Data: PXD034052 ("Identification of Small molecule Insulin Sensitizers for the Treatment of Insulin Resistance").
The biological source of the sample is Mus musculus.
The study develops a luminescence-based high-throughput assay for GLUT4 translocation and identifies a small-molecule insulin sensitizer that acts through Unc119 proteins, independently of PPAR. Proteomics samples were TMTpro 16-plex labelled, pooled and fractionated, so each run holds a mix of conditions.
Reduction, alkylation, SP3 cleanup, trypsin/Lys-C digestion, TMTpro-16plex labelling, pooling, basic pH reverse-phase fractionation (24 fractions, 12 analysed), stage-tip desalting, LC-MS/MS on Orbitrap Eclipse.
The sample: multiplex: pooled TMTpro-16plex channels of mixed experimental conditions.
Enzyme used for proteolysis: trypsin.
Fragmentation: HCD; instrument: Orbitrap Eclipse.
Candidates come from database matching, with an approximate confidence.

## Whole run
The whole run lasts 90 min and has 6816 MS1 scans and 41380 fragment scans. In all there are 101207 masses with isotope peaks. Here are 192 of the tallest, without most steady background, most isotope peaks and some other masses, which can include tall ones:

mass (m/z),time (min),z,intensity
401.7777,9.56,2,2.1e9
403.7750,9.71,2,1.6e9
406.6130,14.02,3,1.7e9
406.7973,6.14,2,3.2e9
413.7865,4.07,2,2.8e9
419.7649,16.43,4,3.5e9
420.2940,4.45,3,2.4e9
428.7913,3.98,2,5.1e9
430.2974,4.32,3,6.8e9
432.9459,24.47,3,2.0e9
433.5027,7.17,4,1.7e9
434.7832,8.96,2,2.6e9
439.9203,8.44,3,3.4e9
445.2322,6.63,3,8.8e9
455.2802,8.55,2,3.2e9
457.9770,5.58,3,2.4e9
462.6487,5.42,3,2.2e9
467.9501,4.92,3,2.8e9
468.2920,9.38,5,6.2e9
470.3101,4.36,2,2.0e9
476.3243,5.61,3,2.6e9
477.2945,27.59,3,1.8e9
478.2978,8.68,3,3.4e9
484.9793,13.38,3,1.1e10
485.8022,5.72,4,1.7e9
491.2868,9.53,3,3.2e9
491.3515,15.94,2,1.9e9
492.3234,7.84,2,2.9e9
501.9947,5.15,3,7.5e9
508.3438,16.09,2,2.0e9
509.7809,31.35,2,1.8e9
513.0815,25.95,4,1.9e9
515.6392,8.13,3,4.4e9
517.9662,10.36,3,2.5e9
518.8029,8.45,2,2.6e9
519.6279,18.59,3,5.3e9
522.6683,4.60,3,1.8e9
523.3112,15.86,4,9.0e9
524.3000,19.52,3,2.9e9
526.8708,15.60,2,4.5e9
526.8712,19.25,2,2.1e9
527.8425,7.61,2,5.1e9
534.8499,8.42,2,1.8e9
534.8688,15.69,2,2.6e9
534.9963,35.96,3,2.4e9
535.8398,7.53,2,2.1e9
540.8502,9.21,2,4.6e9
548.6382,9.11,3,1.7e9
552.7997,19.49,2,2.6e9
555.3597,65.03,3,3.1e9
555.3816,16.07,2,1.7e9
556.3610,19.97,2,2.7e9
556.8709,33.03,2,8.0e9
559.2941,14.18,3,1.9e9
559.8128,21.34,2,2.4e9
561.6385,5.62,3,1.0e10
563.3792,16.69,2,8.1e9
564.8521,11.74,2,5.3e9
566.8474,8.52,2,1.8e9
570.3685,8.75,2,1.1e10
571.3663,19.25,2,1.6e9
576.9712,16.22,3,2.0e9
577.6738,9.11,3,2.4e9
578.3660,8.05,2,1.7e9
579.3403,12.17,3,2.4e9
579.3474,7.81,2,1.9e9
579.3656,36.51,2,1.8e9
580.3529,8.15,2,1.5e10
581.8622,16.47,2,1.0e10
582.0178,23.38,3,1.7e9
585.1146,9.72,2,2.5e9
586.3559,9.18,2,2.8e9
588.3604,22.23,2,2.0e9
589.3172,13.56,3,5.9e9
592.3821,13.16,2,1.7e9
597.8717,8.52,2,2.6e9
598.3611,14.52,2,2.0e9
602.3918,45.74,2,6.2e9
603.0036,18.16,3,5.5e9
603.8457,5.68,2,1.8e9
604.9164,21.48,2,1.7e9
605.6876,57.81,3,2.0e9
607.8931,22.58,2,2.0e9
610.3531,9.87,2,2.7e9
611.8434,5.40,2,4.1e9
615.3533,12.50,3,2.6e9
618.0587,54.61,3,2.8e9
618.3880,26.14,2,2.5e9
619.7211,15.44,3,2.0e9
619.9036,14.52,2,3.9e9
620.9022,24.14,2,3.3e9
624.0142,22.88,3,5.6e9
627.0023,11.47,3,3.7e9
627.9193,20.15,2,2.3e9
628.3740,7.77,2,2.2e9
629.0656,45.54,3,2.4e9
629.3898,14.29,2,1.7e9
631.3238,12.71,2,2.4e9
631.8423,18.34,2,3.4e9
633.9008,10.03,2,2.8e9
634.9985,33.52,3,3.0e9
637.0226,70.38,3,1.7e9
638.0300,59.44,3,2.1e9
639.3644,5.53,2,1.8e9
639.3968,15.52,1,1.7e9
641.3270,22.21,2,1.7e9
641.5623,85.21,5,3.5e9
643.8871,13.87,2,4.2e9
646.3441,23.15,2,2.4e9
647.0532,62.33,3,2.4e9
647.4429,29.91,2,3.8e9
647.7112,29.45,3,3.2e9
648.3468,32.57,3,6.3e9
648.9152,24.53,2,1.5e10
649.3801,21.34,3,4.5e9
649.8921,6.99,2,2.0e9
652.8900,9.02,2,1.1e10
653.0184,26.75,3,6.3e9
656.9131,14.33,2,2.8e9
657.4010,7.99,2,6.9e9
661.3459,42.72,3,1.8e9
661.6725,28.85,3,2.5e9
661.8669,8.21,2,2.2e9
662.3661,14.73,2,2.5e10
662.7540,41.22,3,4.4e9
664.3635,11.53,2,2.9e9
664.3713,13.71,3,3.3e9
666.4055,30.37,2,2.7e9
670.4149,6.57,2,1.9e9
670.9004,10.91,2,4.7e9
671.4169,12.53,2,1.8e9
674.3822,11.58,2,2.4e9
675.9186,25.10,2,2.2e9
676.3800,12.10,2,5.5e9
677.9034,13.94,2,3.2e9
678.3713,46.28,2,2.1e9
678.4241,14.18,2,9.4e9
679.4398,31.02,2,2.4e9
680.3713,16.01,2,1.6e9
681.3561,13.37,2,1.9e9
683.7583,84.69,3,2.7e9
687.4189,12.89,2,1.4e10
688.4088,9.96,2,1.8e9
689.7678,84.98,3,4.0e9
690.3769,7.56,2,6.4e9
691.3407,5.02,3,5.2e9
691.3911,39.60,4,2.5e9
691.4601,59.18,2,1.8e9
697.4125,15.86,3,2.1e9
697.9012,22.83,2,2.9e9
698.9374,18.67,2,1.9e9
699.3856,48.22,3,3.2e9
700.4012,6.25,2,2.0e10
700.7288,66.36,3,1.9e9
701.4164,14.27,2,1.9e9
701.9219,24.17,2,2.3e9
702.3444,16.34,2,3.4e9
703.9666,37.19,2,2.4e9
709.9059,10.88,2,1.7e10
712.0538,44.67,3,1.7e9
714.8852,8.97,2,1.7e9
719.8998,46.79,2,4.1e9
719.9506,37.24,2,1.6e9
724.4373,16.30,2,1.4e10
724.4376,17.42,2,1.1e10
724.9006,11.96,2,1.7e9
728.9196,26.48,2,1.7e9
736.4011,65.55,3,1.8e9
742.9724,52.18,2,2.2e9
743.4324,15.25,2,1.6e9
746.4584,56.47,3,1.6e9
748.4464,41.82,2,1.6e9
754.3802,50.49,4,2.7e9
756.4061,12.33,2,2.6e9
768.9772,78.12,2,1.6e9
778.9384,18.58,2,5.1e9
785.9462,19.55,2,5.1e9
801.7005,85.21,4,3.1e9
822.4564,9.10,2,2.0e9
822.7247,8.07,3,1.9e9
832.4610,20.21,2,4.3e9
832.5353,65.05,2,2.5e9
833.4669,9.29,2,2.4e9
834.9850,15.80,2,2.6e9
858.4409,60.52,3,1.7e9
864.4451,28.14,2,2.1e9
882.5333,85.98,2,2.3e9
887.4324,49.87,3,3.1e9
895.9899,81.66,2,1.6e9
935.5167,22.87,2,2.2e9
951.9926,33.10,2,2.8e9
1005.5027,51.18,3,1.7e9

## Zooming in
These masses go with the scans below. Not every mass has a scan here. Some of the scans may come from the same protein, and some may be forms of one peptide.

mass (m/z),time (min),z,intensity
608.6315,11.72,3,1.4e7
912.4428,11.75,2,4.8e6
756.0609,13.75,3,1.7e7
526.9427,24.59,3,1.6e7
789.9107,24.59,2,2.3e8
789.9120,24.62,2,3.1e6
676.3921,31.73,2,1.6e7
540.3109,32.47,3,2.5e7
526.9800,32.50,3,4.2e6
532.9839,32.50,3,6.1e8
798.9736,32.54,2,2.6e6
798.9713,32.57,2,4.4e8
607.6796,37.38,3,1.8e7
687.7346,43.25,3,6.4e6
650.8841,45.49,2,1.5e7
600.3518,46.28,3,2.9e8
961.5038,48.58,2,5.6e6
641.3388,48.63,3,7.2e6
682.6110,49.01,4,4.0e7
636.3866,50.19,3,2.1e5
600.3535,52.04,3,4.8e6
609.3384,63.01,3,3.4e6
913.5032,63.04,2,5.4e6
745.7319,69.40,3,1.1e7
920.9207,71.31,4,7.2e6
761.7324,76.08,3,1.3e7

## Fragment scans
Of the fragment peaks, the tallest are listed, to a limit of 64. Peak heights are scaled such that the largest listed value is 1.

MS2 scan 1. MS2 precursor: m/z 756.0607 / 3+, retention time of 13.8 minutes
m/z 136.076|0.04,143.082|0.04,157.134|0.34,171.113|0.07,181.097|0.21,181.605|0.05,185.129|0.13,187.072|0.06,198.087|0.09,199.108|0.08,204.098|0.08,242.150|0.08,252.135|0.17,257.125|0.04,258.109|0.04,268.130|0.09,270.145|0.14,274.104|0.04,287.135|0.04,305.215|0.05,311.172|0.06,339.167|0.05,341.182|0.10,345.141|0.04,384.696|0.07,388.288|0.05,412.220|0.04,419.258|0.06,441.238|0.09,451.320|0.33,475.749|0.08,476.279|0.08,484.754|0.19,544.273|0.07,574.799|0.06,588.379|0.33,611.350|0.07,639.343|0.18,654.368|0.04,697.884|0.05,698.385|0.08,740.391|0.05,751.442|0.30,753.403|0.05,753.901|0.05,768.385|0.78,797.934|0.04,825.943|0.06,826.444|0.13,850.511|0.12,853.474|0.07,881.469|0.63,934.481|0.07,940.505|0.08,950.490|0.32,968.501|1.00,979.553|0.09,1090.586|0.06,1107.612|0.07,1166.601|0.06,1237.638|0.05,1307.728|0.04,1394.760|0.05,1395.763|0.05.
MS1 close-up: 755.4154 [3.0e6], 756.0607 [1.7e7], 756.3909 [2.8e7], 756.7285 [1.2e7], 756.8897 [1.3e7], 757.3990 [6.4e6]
Peptide call: AIGSASEGAQSSLQEVYHK(tmtpro)
Match confidence: 0.99
Alternative assignments: none in contention
Ions assigned: 136.076 = Imm-Y, 157.134 = a2, 185.129 = b2, 242.150 = b3, 257.125 = internal-GAQ, 258.109 = internal-EGA, 274.104 = internal-SEG, 287.135 = internal-AQS, 305.215 = tag ion, 311.172 = b4-H2O, 345.141 = internal-ASEG, 451.320 = y1, 588.379 = y2, 654.368 = y8²⁺, 697.884 = y9²⁺, 698.385 = y9²⁺ isotope, 751.442 = y3, 753.403 = y10-NH3²⁺, 753.901 = y10-NH3²⁺ isotope, 825.943 = y12²⁺, 850.511 = y4, 979.553 = y5, 1090.586 = y6-NH3, 1107.612 = y6, 1307.728 = y8, 1394.760 = y9, 1395.763 = y9 isotope

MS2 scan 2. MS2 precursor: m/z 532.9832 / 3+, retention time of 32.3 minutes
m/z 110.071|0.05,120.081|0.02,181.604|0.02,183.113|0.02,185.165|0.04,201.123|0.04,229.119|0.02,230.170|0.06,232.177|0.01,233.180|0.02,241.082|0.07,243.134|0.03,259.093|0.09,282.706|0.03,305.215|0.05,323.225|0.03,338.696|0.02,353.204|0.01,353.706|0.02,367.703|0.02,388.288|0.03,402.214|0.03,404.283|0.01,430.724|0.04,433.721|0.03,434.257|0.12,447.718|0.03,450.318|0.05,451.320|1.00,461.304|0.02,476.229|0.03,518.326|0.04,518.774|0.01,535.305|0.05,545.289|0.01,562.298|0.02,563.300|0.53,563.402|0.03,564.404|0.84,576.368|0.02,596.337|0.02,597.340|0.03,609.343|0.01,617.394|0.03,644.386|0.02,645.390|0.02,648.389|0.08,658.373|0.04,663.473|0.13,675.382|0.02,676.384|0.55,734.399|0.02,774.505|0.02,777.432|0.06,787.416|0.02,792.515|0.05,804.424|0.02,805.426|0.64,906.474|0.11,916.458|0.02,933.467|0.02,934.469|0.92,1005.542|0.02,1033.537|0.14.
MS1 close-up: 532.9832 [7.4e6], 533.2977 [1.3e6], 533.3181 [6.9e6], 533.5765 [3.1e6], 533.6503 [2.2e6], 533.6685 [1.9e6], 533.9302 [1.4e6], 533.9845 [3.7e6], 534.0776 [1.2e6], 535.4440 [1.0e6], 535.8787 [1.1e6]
Peptide call: (tmtpro)-EELEEVIK(tmtpro)
Match confidence: 0.90
Alternative assignments: (tmtpro)-EEIEEVLK(tmtpro), probability 0.05
I/L variants: identical fragment masses.
Ions assigned, taking the likeliest candidate: 201.123 = internal-EV-CO, 229.119 = internal-EV, 241.082 = internal-EE-H2O, 243.134 = internal-EL, 259.093 = internal-EE, 282.706 = y2²⁺, 305.215 = tag ion, 434.257 = b1, 451.320 = y1, 535.305 = a2, 545.289 = b2-H2O, 563.300 = b2, 564.404 = y2, 648.389 = a3, 658.373 = b3-H2O, 663.473 = y3, 676.384 = b3, 774.505 = y4-H2O, 777.432 = a4, 787.416 = b4-H2O, 792.515 = y4, 805.426 = b4, 906.474 = a5, 916.458 = b5-H2O, 934.469 = b5, 1005.542 = a6, 1033.537 = b6

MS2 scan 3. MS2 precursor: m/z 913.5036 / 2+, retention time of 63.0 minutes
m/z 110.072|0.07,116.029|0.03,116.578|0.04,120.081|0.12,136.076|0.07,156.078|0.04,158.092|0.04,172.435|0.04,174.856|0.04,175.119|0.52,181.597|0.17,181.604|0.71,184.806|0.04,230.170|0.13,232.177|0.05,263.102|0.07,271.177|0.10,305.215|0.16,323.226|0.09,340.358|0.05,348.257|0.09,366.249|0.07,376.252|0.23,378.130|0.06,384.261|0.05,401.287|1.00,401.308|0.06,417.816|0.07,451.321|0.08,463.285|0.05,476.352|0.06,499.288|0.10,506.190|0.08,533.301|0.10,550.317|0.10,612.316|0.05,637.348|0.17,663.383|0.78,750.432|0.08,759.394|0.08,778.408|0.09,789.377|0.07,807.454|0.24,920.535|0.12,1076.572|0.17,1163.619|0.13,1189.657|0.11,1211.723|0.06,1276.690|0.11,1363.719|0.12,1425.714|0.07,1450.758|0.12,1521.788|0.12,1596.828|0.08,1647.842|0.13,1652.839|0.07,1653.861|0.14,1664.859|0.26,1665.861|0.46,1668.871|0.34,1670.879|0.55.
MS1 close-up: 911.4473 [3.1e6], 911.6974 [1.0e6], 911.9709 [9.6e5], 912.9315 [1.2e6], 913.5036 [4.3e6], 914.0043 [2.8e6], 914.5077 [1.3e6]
Peptide call: (tmtpro)-ASSSLGLQDFDLLR
Match confidence: 0.99
Alternative assignments: none in contention
Ions assigned: 120.081 = Imm-F, 158.092 = y1-NH3, 175.119 = y1, 263.102 = internal-DF, 271.177 = y2-NH3, 305.215 = tag ion, 348.257 = a1, 376.252 = b1, 378.130 = internal-DFD, 384.261 = y3-NH3, 401.287 = y3, 463.285 = b2, 499.288 = y4-NH3, 506.190 = internal-QDFD, 550.317 = b3, 637.348 = b4, 663.383 = y5, 750.432 = b5, 778.408 = y6, 807.454 = b6, 920.535 = b7, 1076.572 = y9, 1163.619 = b9, 1189.657 = y10, 1276.690 = y11, 1363.719 = y12, 1425.714 = b11, 1450.758 = y13, 1521.788 = b12-NH3

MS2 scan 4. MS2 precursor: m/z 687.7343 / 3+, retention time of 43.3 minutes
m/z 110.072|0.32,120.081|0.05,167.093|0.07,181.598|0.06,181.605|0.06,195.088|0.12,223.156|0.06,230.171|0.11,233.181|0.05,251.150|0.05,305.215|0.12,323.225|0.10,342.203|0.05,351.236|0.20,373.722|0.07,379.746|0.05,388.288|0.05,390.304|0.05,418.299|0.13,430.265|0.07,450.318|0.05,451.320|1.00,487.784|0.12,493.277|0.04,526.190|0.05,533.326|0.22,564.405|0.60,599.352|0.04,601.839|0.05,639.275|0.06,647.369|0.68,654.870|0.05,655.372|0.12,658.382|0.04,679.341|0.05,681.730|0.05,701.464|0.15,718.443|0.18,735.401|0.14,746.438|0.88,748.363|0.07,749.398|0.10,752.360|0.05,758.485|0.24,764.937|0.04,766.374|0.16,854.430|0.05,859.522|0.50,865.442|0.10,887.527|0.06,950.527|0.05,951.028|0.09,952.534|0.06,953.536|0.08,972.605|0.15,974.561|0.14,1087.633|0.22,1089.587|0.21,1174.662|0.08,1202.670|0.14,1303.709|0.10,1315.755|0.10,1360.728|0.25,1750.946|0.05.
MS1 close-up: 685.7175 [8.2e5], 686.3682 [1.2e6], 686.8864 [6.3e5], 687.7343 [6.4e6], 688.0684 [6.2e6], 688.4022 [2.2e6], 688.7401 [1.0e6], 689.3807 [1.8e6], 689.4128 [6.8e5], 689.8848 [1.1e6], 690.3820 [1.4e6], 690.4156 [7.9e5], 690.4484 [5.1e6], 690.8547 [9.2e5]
Peptide call: (tmtpro)-LDNVLLDSEGHIK(tmtpro)
Match confidence: 0.99
Alternative assignments: none in contention
Ions assigned: 110.072 = Imm-H, 167.093 = internal-GH-CO, 195.088 = internal-GH, 223.156 = internal-HI-CO, 251.150 = internal-HI, 305.215 = tag ion, 342.203 = internal-LLD, 351.236 = y3²⁺, 379.746 = y4²⁺, 390.304 = a1, 418.299 = b1, 451.320 = y1, 487.784 = y6²⁺, 533.326 = b2, 564.405 = y2, 601.839 = y8²⁺, 647.369 = b3, 658.382 = y9²⁺, 681.730 = p-H2O³⁺, 701.464 = y3, 718.443 = a4, 746.438 = b4, 749.398 = b11²⁺, 758.485 = y4, 764.937 = y11²⁺, 859.522 = b5, 887.527 = y5, 972.605 = b6, 974.561 = y6, 1087.633 = b7, 1089.587 = y7, 1174.662 = b8, 1202.670 = y8, 1303.709 = b9, 1315.755 = y9, 1360.728 = b10

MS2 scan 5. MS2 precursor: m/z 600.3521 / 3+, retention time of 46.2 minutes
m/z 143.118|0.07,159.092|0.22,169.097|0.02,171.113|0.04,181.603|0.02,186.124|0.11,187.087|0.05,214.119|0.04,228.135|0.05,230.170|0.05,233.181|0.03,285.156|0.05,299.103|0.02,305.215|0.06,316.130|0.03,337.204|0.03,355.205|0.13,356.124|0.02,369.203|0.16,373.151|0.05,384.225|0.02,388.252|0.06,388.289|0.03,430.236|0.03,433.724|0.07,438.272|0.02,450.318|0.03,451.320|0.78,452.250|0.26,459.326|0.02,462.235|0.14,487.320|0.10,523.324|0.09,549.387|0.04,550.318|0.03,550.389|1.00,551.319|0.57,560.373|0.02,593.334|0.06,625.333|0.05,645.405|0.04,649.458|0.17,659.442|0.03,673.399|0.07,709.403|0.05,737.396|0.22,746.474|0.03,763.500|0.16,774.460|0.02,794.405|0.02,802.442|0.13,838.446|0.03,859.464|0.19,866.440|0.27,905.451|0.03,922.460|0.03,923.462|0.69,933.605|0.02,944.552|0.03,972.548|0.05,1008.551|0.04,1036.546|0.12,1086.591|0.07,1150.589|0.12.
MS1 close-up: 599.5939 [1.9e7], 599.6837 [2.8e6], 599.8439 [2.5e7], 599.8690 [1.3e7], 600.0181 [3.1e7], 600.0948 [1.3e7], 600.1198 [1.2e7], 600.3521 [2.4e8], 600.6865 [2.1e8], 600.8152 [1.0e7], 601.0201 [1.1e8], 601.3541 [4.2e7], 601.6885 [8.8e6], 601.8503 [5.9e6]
Peptide call: (tmtpro)-M(ox)PLTC(cam)LNVVK(tmtpro)
Match confidence: 0.40
Alternative assignments: (tmtpro)-M(ox)PLTC(cam)LVNVK(tmtpro), probability 0.35
The peaks leave doubt about the order of one residue pair.
Ions assigned, taking the likeliest candidate: 186.124 = internal-NV-CO, 214.119 = internal-NV, 228.135 = internal-LN, 305.215 = tag ion, 451.320 = y1, 452.250 = b1, 550.389 = y2, 649.458 = y3, 746.474 = y4-NH3, 763.500 = y4, 859.464 = b5-CH4SO, 905.451 = b5-H2O, 923.462 = b5, 972.548 = b6-CH4SO, 1008.551 = a6, 1036.546 = b6, 1086.591 = b7-CH4SO, 1150.589 = b7

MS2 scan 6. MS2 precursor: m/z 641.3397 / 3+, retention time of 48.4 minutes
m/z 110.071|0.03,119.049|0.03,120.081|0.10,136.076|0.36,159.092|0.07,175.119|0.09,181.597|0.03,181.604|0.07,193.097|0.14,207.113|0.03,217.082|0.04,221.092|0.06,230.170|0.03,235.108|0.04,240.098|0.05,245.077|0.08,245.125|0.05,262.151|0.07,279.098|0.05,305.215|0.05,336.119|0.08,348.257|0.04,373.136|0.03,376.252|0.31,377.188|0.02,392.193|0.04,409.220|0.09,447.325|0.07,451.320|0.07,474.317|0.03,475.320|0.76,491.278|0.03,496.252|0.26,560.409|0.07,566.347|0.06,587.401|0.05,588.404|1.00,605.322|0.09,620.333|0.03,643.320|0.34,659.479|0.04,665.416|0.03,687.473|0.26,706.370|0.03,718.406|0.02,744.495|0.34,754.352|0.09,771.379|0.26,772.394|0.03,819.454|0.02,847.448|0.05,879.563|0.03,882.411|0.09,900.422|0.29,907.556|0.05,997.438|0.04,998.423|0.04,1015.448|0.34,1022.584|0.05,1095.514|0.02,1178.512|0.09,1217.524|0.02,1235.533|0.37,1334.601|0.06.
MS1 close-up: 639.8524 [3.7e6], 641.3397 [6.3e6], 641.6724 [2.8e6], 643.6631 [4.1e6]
Peptide call: (tmtpro)-AVLVGYDEQFSFSR
Match confidence: 0.99
Alternative assignments: none in contention
Ions assigned: 120.081 = Imm-F, 136.076 = Imm-Y, 175.119 = y1, 193.097 = internal-GY-CO, 207.113 = internal-FS-CO, 217.082 = internal-DE-CO, 221.092 = internal-GY, 235.108 = internal-FS, 245.077 = internal-DE, 245.125 = y2-NH3, 262.151 = y2, 279.098 = internal-YD, 305.215 = tag ion, 336.119 = internal-GYD, 348.257 = a1, 373.136 = internal-DEQ, 376.252 = b1, 377.188 = y6-H2O²⁺, 392.193 = y3-NH3, 409.220 = y3, 447.325 = a2, 475.320 = b2, 496.252 = y4, 560.409 = a3, 588.404 = b3, 643.320 = y5, 659.479 = a4, 687.473 = b4, 744.495 = b5, 754.352 = y6-NH3, 771.379 = y6, 879.563 = a6, 882.411 = y7-H2O, 900.422 = y7, 907.556 = b6, 997.438 = y8-H2O, 998.423 = y8-NH3, 1015.448 = y8, 1022.584 = b7, 1178.512 = y9, 1217.524 = y10-H2O, 1235.533 = y10, 1334.601 = y11

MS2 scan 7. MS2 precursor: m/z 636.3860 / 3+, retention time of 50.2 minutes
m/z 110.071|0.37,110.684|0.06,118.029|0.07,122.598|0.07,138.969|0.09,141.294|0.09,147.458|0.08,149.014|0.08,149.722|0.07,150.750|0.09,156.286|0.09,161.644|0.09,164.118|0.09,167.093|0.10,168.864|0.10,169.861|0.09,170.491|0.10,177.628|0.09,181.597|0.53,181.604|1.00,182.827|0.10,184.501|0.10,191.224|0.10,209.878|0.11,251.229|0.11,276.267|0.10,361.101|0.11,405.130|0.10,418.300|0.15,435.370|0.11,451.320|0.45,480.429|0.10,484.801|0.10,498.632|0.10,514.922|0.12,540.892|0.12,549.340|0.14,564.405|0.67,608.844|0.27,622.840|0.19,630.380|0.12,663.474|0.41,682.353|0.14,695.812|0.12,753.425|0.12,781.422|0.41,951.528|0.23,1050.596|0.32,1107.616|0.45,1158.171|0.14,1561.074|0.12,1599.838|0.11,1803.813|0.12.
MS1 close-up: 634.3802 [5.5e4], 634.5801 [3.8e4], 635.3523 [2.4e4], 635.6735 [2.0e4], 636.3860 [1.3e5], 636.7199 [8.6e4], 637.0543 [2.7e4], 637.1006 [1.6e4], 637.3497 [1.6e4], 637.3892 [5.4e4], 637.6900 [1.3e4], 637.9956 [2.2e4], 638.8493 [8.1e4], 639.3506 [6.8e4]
Peptide call: no peptide assigned

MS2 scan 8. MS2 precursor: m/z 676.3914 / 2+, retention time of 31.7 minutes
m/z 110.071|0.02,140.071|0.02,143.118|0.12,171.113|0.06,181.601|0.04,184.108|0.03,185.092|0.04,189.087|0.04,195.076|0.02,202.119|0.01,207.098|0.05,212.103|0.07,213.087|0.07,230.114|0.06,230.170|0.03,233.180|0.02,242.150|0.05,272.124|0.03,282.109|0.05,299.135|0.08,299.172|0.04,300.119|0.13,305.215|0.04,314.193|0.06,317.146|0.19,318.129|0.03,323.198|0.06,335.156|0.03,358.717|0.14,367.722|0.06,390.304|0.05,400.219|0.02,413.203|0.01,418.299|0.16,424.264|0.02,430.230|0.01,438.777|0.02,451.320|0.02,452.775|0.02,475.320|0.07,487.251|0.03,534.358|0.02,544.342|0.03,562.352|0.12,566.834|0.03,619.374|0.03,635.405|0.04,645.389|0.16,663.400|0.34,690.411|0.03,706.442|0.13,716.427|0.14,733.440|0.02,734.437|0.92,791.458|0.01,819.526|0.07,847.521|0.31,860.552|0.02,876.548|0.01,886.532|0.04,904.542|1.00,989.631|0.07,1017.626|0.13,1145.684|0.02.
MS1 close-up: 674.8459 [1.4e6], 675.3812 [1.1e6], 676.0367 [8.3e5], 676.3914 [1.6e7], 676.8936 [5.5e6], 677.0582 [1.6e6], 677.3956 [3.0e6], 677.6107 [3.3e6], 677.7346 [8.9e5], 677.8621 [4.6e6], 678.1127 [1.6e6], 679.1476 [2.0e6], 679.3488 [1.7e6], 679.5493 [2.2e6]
Peptide call: (tmtpro)-LGSTAIGIQTS
Match confidence: 0.99
Alternative assignments: none in contention
Ions assigned: 143.118 = internal-IG-CO, 171.113 = internal-IG, 189.087 = y2-H2O, 202.119 = internal-QT-CO, 207.098 = y2, 212.103 = internal-QT-H2O, 230.114 = internal-QT, 242.150 = internal-IQ, 299.172 = internal-GIQ, 305.215 = tag ion, 317.146 = y3-H2O, 318.129 = y3-NH3, 335.156 = y3, 390.304 = a1, 400.219 = internal-GIQT, 418.299 = b1, 430.230 = y4-H2O, 475.320 = b2, 487.251 = y5-H2O, 534.358 = a3, 544.342 = b3-H2O, 562.352 = b3, 635.405 = a4, 645.389 = b4-H2O, 663.400 = b4, 706.442 = a5, 716.427 = b5-H2O, 734.437 = b5, 819.526 = a6, 847.521 = b6, 876.548 = a7, 886.532 = b7-H2O, 904.542 = b7, 989.631 = a8, 1017.626 = b8, 1145.684 = b9

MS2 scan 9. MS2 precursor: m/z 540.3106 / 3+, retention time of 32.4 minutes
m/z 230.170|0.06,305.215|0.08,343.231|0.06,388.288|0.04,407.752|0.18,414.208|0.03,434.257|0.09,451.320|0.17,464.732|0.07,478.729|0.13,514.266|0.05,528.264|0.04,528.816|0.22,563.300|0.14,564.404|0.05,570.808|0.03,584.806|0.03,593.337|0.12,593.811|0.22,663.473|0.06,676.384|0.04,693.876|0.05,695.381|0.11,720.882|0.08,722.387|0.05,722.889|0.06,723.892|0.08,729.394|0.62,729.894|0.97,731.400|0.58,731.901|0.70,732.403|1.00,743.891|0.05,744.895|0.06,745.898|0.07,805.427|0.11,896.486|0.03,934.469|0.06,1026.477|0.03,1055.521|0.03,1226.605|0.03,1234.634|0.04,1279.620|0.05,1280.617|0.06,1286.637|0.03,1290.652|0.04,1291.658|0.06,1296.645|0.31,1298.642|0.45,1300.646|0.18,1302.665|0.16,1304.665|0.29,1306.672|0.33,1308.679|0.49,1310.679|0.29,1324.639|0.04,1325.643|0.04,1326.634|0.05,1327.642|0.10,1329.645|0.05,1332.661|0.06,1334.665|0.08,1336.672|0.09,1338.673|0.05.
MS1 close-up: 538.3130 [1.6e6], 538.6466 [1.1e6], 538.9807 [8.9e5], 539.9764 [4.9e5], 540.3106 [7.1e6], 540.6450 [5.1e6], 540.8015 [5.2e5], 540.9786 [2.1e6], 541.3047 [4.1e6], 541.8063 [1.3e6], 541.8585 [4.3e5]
Peptide call: (tmtpro)-EELEEVIK(tmtpro) with a sodium ion in place of a proton (+21.982 Da) (unlocalised)
Match confidence: 0.40
Alternative assignments: none in contention
Ions assigned: 305.215 = tag ion, 407.752 = y4²⁺, 434.257 = b1, 451.320 = y1, 528.816 = y6²⁺, 563.300 = b2, 564.404 = y2, 593.337 = y7²⁺, 663.473 = y3, 676.384 = b3, 805.427 = b4, 1055.521 = b6

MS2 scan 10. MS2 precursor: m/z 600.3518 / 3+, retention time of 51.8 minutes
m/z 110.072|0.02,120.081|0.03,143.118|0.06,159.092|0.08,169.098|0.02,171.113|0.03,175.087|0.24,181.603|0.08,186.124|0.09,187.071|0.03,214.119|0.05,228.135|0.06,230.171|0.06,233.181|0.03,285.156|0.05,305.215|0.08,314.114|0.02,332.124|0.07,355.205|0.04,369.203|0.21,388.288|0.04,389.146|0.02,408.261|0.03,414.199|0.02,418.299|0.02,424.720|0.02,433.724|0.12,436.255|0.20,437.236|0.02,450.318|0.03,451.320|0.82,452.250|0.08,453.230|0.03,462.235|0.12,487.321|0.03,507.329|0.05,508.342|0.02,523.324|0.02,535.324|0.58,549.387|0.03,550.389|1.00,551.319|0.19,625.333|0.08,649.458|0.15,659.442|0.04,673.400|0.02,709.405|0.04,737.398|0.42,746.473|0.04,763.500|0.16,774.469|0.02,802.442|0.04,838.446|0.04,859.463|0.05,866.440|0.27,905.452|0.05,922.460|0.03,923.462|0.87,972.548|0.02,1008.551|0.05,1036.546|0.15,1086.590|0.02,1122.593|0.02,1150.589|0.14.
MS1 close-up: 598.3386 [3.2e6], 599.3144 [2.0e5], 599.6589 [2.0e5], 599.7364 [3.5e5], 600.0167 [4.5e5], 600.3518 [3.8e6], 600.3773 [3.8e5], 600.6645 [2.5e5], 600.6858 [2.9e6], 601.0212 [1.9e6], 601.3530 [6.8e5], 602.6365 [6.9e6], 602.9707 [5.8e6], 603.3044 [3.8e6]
Peptide call: (tmtpro)-M(ox)PLTC(cam)LNVVK(tmtpro)
Match confidence: 0.40
Alternative assignments: (tmtpro)-M(ox)PLTC(cam)LVNVK(tmtpro), probability 0.35
The peaks leave doubt about the order of one residue pair.
Ions assigned, taking the likeliest candidate: 186.124 = internal-NV-CO, 214.119 = internal-NV, 228.135 = internal-LN, 305.215 = tag ion, 451.320 = y1, 452.250 = b1, 550.389 = y2, 649.458 = y3, 746.473 = y4-NH3, 763.500 = y4, 859.463 = b5-CH4SO, 905.452 = b5-H2O, 923.462 = b5, 972.548 = b6-CH4SO, 1008.551 = a6, 1036.546 = b6, 1086.590 = b7-CH4SO, 1122.593 = a7, 1150.589 = b7

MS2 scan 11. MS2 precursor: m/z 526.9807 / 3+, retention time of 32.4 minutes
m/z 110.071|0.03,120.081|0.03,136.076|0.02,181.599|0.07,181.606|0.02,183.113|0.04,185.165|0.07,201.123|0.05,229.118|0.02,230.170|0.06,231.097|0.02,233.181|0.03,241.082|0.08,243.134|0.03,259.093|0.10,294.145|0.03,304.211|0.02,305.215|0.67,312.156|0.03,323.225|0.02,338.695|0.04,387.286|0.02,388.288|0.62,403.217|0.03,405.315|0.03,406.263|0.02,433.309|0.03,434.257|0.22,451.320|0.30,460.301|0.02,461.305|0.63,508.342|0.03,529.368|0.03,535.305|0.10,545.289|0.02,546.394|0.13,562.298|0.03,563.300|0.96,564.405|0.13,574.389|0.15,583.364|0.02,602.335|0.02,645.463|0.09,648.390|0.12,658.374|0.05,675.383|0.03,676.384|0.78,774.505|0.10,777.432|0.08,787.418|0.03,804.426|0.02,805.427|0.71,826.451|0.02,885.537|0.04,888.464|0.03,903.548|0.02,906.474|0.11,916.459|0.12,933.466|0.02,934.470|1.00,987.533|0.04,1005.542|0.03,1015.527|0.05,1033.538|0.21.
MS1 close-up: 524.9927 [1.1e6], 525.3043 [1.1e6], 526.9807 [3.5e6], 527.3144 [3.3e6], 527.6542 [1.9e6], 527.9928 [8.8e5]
Peptide call: no confident match

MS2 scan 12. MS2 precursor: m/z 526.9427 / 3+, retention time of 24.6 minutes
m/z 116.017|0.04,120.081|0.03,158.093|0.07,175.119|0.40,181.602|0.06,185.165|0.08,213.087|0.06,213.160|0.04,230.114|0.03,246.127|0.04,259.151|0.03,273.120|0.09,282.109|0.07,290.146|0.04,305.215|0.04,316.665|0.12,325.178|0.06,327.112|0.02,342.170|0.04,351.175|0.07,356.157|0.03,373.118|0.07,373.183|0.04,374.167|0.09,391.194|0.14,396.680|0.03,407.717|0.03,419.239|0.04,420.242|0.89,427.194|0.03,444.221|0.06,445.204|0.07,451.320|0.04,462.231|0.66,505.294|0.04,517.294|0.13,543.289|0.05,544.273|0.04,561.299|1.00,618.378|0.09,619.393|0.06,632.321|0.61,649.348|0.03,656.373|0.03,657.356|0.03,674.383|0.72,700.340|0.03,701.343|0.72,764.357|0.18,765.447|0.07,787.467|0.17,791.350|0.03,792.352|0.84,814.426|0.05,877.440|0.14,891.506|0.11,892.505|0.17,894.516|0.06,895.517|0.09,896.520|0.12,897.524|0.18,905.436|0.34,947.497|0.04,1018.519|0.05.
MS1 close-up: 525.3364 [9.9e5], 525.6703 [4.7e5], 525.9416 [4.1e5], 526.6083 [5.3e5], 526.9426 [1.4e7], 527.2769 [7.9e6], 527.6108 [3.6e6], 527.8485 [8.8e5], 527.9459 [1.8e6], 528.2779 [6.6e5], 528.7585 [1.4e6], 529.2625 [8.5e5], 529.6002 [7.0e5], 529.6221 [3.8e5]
Peptide call: (tmtpro)-DPDC(cam)LLVATDR
Match confidence: 0.99
Alternative assignments: none in contention
Ions assigned: 158.093 = y1-NH3, 175.119 = y1, 185.165 = internal-LV-CO, 213.087 = internal-PD, 213.160 = internal-LV, 273.120 = y2-NH3, 290.146 = y2, 305.215 = tag ion, 373.118 = internal-PDC(cam), 373.183 = y3-H2O, 374.167 = y3-NH3, 391.194 = y3, 420.242 = b1, 444.221 = y4-H2O, 445.204 = y4-NH3, 462.231 = y4, 517.294 = b2, 543.289 = y5-H2O, 544.273 = y5-NH3, 561.299 = y5, 632.321 = b3, 656.373 = y6-H2O, 657.356 = y6-NH3, 674.383 = y6, 764.357 = a4, 787.467 = y7, 792.352 = b4, 877.440 = a5, 905.436 = b5, 947.497 = y8, 1018.519 = b6

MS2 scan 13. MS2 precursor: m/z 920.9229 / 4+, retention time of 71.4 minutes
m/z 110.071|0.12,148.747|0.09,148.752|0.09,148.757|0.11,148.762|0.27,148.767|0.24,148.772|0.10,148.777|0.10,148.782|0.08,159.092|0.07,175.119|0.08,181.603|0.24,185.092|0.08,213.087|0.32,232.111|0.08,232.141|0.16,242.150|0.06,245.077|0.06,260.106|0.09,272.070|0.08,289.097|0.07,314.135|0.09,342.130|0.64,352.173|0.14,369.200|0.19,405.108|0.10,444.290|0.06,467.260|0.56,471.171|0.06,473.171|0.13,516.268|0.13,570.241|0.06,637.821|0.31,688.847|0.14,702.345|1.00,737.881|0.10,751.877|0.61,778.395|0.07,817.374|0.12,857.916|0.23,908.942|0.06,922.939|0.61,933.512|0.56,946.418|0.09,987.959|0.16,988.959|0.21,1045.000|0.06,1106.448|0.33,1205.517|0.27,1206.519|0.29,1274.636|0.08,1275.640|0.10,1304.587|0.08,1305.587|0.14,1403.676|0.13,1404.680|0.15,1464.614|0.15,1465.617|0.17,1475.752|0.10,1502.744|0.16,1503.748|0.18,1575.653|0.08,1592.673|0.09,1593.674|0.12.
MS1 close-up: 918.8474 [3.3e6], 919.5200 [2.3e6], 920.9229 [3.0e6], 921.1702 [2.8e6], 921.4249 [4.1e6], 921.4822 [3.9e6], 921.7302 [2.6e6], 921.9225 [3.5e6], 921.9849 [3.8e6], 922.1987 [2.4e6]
Peptide call: (tmtpro)-RPYPDPEDEVPDEMIQC(cam)VVC(cam)EDWFHGR at M+1
Match confidence: 0.99
Alternative assignments: none in contention
Ions assigned: 110.071 = Imm-H, 159.092 = Imm-W, 175.119 = y1, 185.092 = internal-PD-CO, 213.087 = internal-PD, 232.111 = internal-C(cam)V-CO, 232.141 = y2, 242.150 = internal-IQ, 245.077 = internal-ED, 260.106 = internal-C(cam)V, 289.097 = internal-QC(cam), 342.130 = internal-DPE, 352.173 = y3-NH3, 369.200 = y3, 405.108 = internal-C(cam)ED, 467.260 = b5²⁺, 471.171 = internal-PEDE, 473.171 = internal-PDEM, 516.268 = y4, 570.241 = internal-PEDEV, 637.821 = b8²⁺, 702.345 = y5, 751.877 = b10²⁺, 817.374 = y6, 857.916 = b12²⁺, 933.512 = b5, 946.418 = y7, 987.959 = b14²⁺, 1106.448 = y8, 1205.517 = y9, 1206.519 = y9 isotope, 1274.636 = b8, 1275.640 = b8 isotope, 1304.587 = y10, 1305.587 = y10 isotope, 1403.676 = b9, 1404.680 = b9 isotope, 1464.614 = y11, 1465.617 = y11 isotope, 1502.744 = b10, 1503.748 = b10 isotope, 1575.653 = y12-NH3, 1592.673 = y12, 1593.674 = y12 isotope

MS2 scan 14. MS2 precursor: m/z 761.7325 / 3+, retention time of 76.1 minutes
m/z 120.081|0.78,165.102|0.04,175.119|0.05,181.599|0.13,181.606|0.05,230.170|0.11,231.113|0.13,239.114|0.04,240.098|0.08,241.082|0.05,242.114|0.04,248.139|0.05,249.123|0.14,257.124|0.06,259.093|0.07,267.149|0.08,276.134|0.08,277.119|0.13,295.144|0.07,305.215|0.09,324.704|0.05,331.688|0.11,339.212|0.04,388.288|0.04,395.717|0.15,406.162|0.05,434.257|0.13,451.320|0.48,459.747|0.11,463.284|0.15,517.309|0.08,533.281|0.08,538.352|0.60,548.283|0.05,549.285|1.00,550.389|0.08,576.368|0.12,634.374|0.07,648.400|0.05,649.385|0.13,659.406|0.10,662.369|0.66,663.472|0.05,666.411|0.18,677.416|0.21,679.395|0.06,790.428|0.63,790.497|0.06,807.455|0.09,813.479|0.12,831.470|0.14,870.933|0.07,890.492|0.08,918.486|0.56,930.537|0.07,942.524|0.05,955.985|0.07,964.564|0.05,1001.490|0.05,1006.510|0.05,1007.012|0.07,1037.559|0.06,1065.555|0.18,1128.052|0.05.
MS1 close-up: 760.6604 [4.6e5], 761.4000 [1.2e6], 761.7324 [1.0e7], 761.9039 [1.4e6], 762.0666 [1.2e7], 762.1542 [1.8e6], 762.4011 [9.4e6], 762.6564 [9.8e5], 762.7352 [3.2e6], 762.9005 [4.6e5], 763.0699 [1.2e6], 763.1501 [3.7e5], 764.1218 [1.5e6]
Peptide call: (tmtpro)-EDIQQFFEEFQSK(tmtpro)
Match confidence: 0.99
Alternative assignments: none in contention
Ions assigned: 120.081 = Imm-F, 241.082 = internal-EE-H2O, 248.139 = internal-QF-CO, 249.123 = internal-FE-CO, 257.124 = internal-QQ, 259.093 = internal-EE, 267.149 = internal-FF-CO, 276.134 = internal-QF, 277.119 = internal-FE, 295.144 = internal-FF, 305.215 = tag ion, 324.704 = y3-H2O²⁺, 406.162 = internal-FEE, 434.257 = b1, 451.320 = y1, 538.352 = y2, 549.285 = b2, 634.374 = a3, 648.400 = y3-H2O, 649.385 = y3-NH3, 662.369 = b3, 666.411 = y3, 790.428 = b4, 813.479 = y4, 890.492 = a5, 918.486 = b5, 942.524 = y5, 1037.559 = a6, 1065.555 = b6

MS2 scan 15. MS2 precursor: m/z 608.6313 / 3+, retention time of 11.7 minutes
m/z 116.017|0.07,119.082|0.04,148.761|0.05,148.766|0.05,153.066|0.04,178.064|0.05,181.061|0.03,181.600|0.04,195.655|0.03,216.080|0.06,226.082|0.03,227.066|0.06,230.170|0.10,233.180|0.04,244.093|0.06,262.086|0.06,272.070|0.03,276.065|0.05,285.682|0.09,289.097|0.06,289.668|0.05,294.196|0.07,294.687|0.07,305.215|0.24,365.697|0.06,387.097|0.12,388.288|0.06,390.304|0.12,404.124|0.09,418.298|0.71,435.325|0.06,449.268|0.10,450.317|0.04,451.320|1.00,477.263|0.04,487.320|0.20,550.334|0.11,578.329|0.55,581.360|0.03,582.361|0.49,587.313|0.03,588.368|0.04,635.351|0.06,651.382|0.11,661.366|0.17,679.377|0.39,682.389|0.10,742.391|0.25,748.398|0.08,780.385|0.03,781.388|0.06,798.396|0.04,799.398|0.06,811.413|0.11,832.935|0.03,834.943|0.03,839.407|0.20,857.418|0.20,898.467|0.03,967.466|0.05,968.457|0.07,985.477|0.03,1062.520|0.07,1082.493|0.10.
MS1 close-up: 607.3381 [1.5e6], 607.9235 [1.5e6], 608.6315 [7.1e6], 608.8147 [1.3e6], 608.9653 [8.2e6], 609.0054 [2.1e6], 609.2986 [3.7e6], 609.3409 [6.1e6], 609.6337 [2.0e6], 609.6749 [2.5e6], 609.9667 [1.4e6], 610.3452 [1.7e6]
Peptide call: (tmtpro)-LC(cam)TC(cam)QDC(cam)MK(tmtpro)
Match confidence: 0.99
Alternative assignments: none in contention
Ions assigned: 244.093 = internal-QD, 262.086 = internal-C(cam)T, 276.065 = internal-DC(cam), 289.097 = internal-C(cam)Q, 305.215 = tag ion, 390.304 = a1, 404.124 = internal-C(cam)QD, 418.298 = b1, 451.320 = y1, 550.334 = a2, 578.329 = b2, 582.361 = y2, 651.382 = a3, 661.366 = b3-H2O, 679.377 = b3, 742.391 = y3, 811.413 = a4, 839.407 = b4, 857.418 = y4, 967.466 = b5, 968.457 = y5-NH3, 985.477 = y5, 1082.493 = b6

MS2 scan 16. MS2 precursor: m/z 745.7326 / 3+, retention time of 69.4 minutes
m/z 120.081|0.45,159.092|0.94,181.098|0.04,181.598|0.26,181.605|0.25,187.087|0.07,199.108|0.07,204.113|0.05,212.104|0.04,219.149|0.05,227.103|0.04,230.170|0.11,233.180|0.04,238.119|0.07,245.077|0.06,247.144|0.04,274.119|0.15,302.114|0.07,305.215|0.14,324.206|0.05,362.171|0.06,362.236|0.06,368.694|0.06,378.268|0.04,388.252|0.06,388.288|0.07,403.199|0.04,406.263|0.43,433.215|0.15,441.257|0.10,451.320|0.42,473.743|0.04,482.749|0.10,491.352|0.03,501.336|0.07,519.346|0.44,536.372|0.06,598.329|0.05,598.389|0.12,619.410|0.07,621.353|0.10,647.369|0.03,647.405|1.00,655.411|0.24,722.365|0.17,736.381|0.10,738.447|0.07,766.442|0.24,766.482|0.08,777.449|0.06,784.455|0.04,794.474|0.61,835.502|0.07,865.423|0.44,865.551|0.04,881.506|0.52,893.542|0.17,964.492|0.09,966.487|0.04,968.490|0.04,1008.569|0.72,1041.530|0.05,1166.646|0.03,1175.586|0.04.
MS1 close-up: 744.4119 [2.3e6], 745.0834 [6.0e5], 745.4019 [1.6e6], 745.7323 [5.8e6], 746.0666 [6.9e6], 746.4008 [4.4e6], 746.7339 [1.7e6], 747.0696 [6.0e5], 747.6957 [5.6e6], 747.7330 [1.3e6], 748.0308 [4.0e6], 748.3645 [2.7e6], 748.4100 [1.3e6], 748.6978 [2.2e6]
Peptide call: (tmtpro)-TIQFVDWC(cam)PT(fo)GFK(tmtpro)
Match confidence: 0.90
Alternative assignments: none in contention
Ions assigned: 120.081 = Imm-F, 159.092 = Imm-W, 199.108 = internal-PT(fo)-CO, 219.149 = internal-FV-CO, 227.103 = internal-PT(fo), 247.144 = internal-FV, 274.119 = internal-DW-CO, 302.114 = internal-DW, 305.215 = tag ion, 362.171 = internal-FVD, 378.268 = a1, 406.263 = b1, 441.257 = y5²⁺, 451.320 = y1, 491.352 = a2, 501.336 = b2-H2O, 519.346 = b2, 598.389 = y2, 619.410 = a3, 647.405 = b3, 655.411 = y3, 766.442 = y4-H2O, 766.482 = a4, 777.449 = b4-NH3, 784.455 = y4, 794.474 = b4, 865.551 = a5, 881.506 = y5, 893.542 = b5, 1008.569 = b6, 1041.530 = y6

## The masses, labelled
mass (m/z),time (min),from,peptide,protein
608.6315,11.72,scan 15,(tmtpro)-LC(cam)TC(cam)QDC(cam)MK(tmtpro),Ubr7
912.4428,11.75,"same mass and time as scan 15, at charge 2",(tmtpro)-LC(cam)TC(cam)QDC(cam)MK(tmtpro),Ubr7
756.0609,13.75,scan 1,AIGSASEGAQSSLQEVYHK(tmtpro),Psma5
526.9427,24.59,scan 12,(tmtpro)-DPDC(cam)LLVATDR,Pdxp
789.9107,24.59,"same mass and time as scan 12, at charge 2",(tmtpro)-DPDC(cam)LLVATDR,Pdxp
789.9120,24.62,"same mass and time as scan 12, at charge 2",(tmtpro)-DPDC(cam)LLVATDR,Pdxp
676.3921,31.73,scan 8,(tmtpro)-LGSTAIGIQTS,Psma5
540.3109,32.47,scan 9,(tmtpro)-EELEEVIK(tmtpro) + a sodium ion in place of a proton (+21.982 Da) (site open) (only a guess),"Psma5 (or a close relative), if the peptide is right"
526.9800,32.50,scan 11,not assigned,-
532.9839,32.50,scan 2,(tmtpro)-EELEEVIK(tmtpro),Psma5 (or a close relative)
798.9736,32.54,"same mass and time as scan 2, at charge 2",(tmtpro)-EELEEVIK(tmtpro),Psma5 (or a close relative)
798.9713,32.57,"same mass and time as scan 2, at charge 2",(tmtpro)-EELEEVIK(tmtpro),Psma5 (or a close relative)
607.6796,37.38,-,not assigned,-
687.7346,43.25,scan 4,(tmtpro)-LDNVLLDSEGHIK(tmtpro),Prkci
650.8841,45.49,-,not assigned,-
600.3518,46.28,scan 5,(tmtpro)-M(ox)PLTC(cam)LNVVK(tmtpro) (only a guess),-
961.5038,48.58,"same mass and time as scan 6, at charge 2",(tmtpro)-AVLVGYDEQFSFSR,Pdxp
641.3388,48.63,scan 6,(tmtpro)-AVLVGYDEQFSFSR,Pdxp
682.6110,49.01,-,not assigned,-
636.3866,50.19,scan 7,not assigned,-
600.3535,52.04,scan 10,(tmtpro)-M(ox)PLTC(cam)LNVVK(tmtpro) (only a guess),-
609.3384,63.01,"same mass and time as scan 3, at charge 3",(tmtpro)-ASSSLGLQDFDLLR,Prkci
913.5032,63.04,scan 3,(tmtpro)-ASSSLGLQDFDLLR,Prkci
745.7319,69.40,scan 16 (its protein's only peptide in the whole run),(tmtpro)-TIQFVDWC(cam)PT(fo)GFK(tmtpro),Tuba1a (or a close relative) (rests on one peptide)
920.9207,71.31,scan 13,(tmtpro)-RPYPDPEDEVPDEMIQC(cam)VVC(cam)EDWFHGR at M+1,Ubr7
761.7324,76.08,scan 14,(tmtpro)-EDIQQFFEEFQSK(tmtpro),Ubr7

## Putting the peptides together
- Scans 1, 2 and 8: 3 peptides of Proteasome subunit alpha type-5 (Psma5, Q9Z2U1). These scans cover residues 33-43, 169-187 and 232-239 of its 241 residues. 1 of the peptides could also come from a close relative. Scan 9 may belong here too.
- Scans 3 and 4: 2 peptides of Protein kinase C iota type (Prkci, Q62074). These scans cover residues 244-257 and 380-392 of its 595 residues.
- Scans 6 and 12: 2 peptides of Chronophin (Pdxp, P60487). These scans cover residues 141-154 and 164-174 of its 292 residues.
- Scans 13, 14 and 15: 3 peptides of Putative E3 ubiquitin-protein ligase UBR7 (Ubr7, Q8BU04). These scans cover residues 139-165, 313-321 and 400-412 of its 425 residues.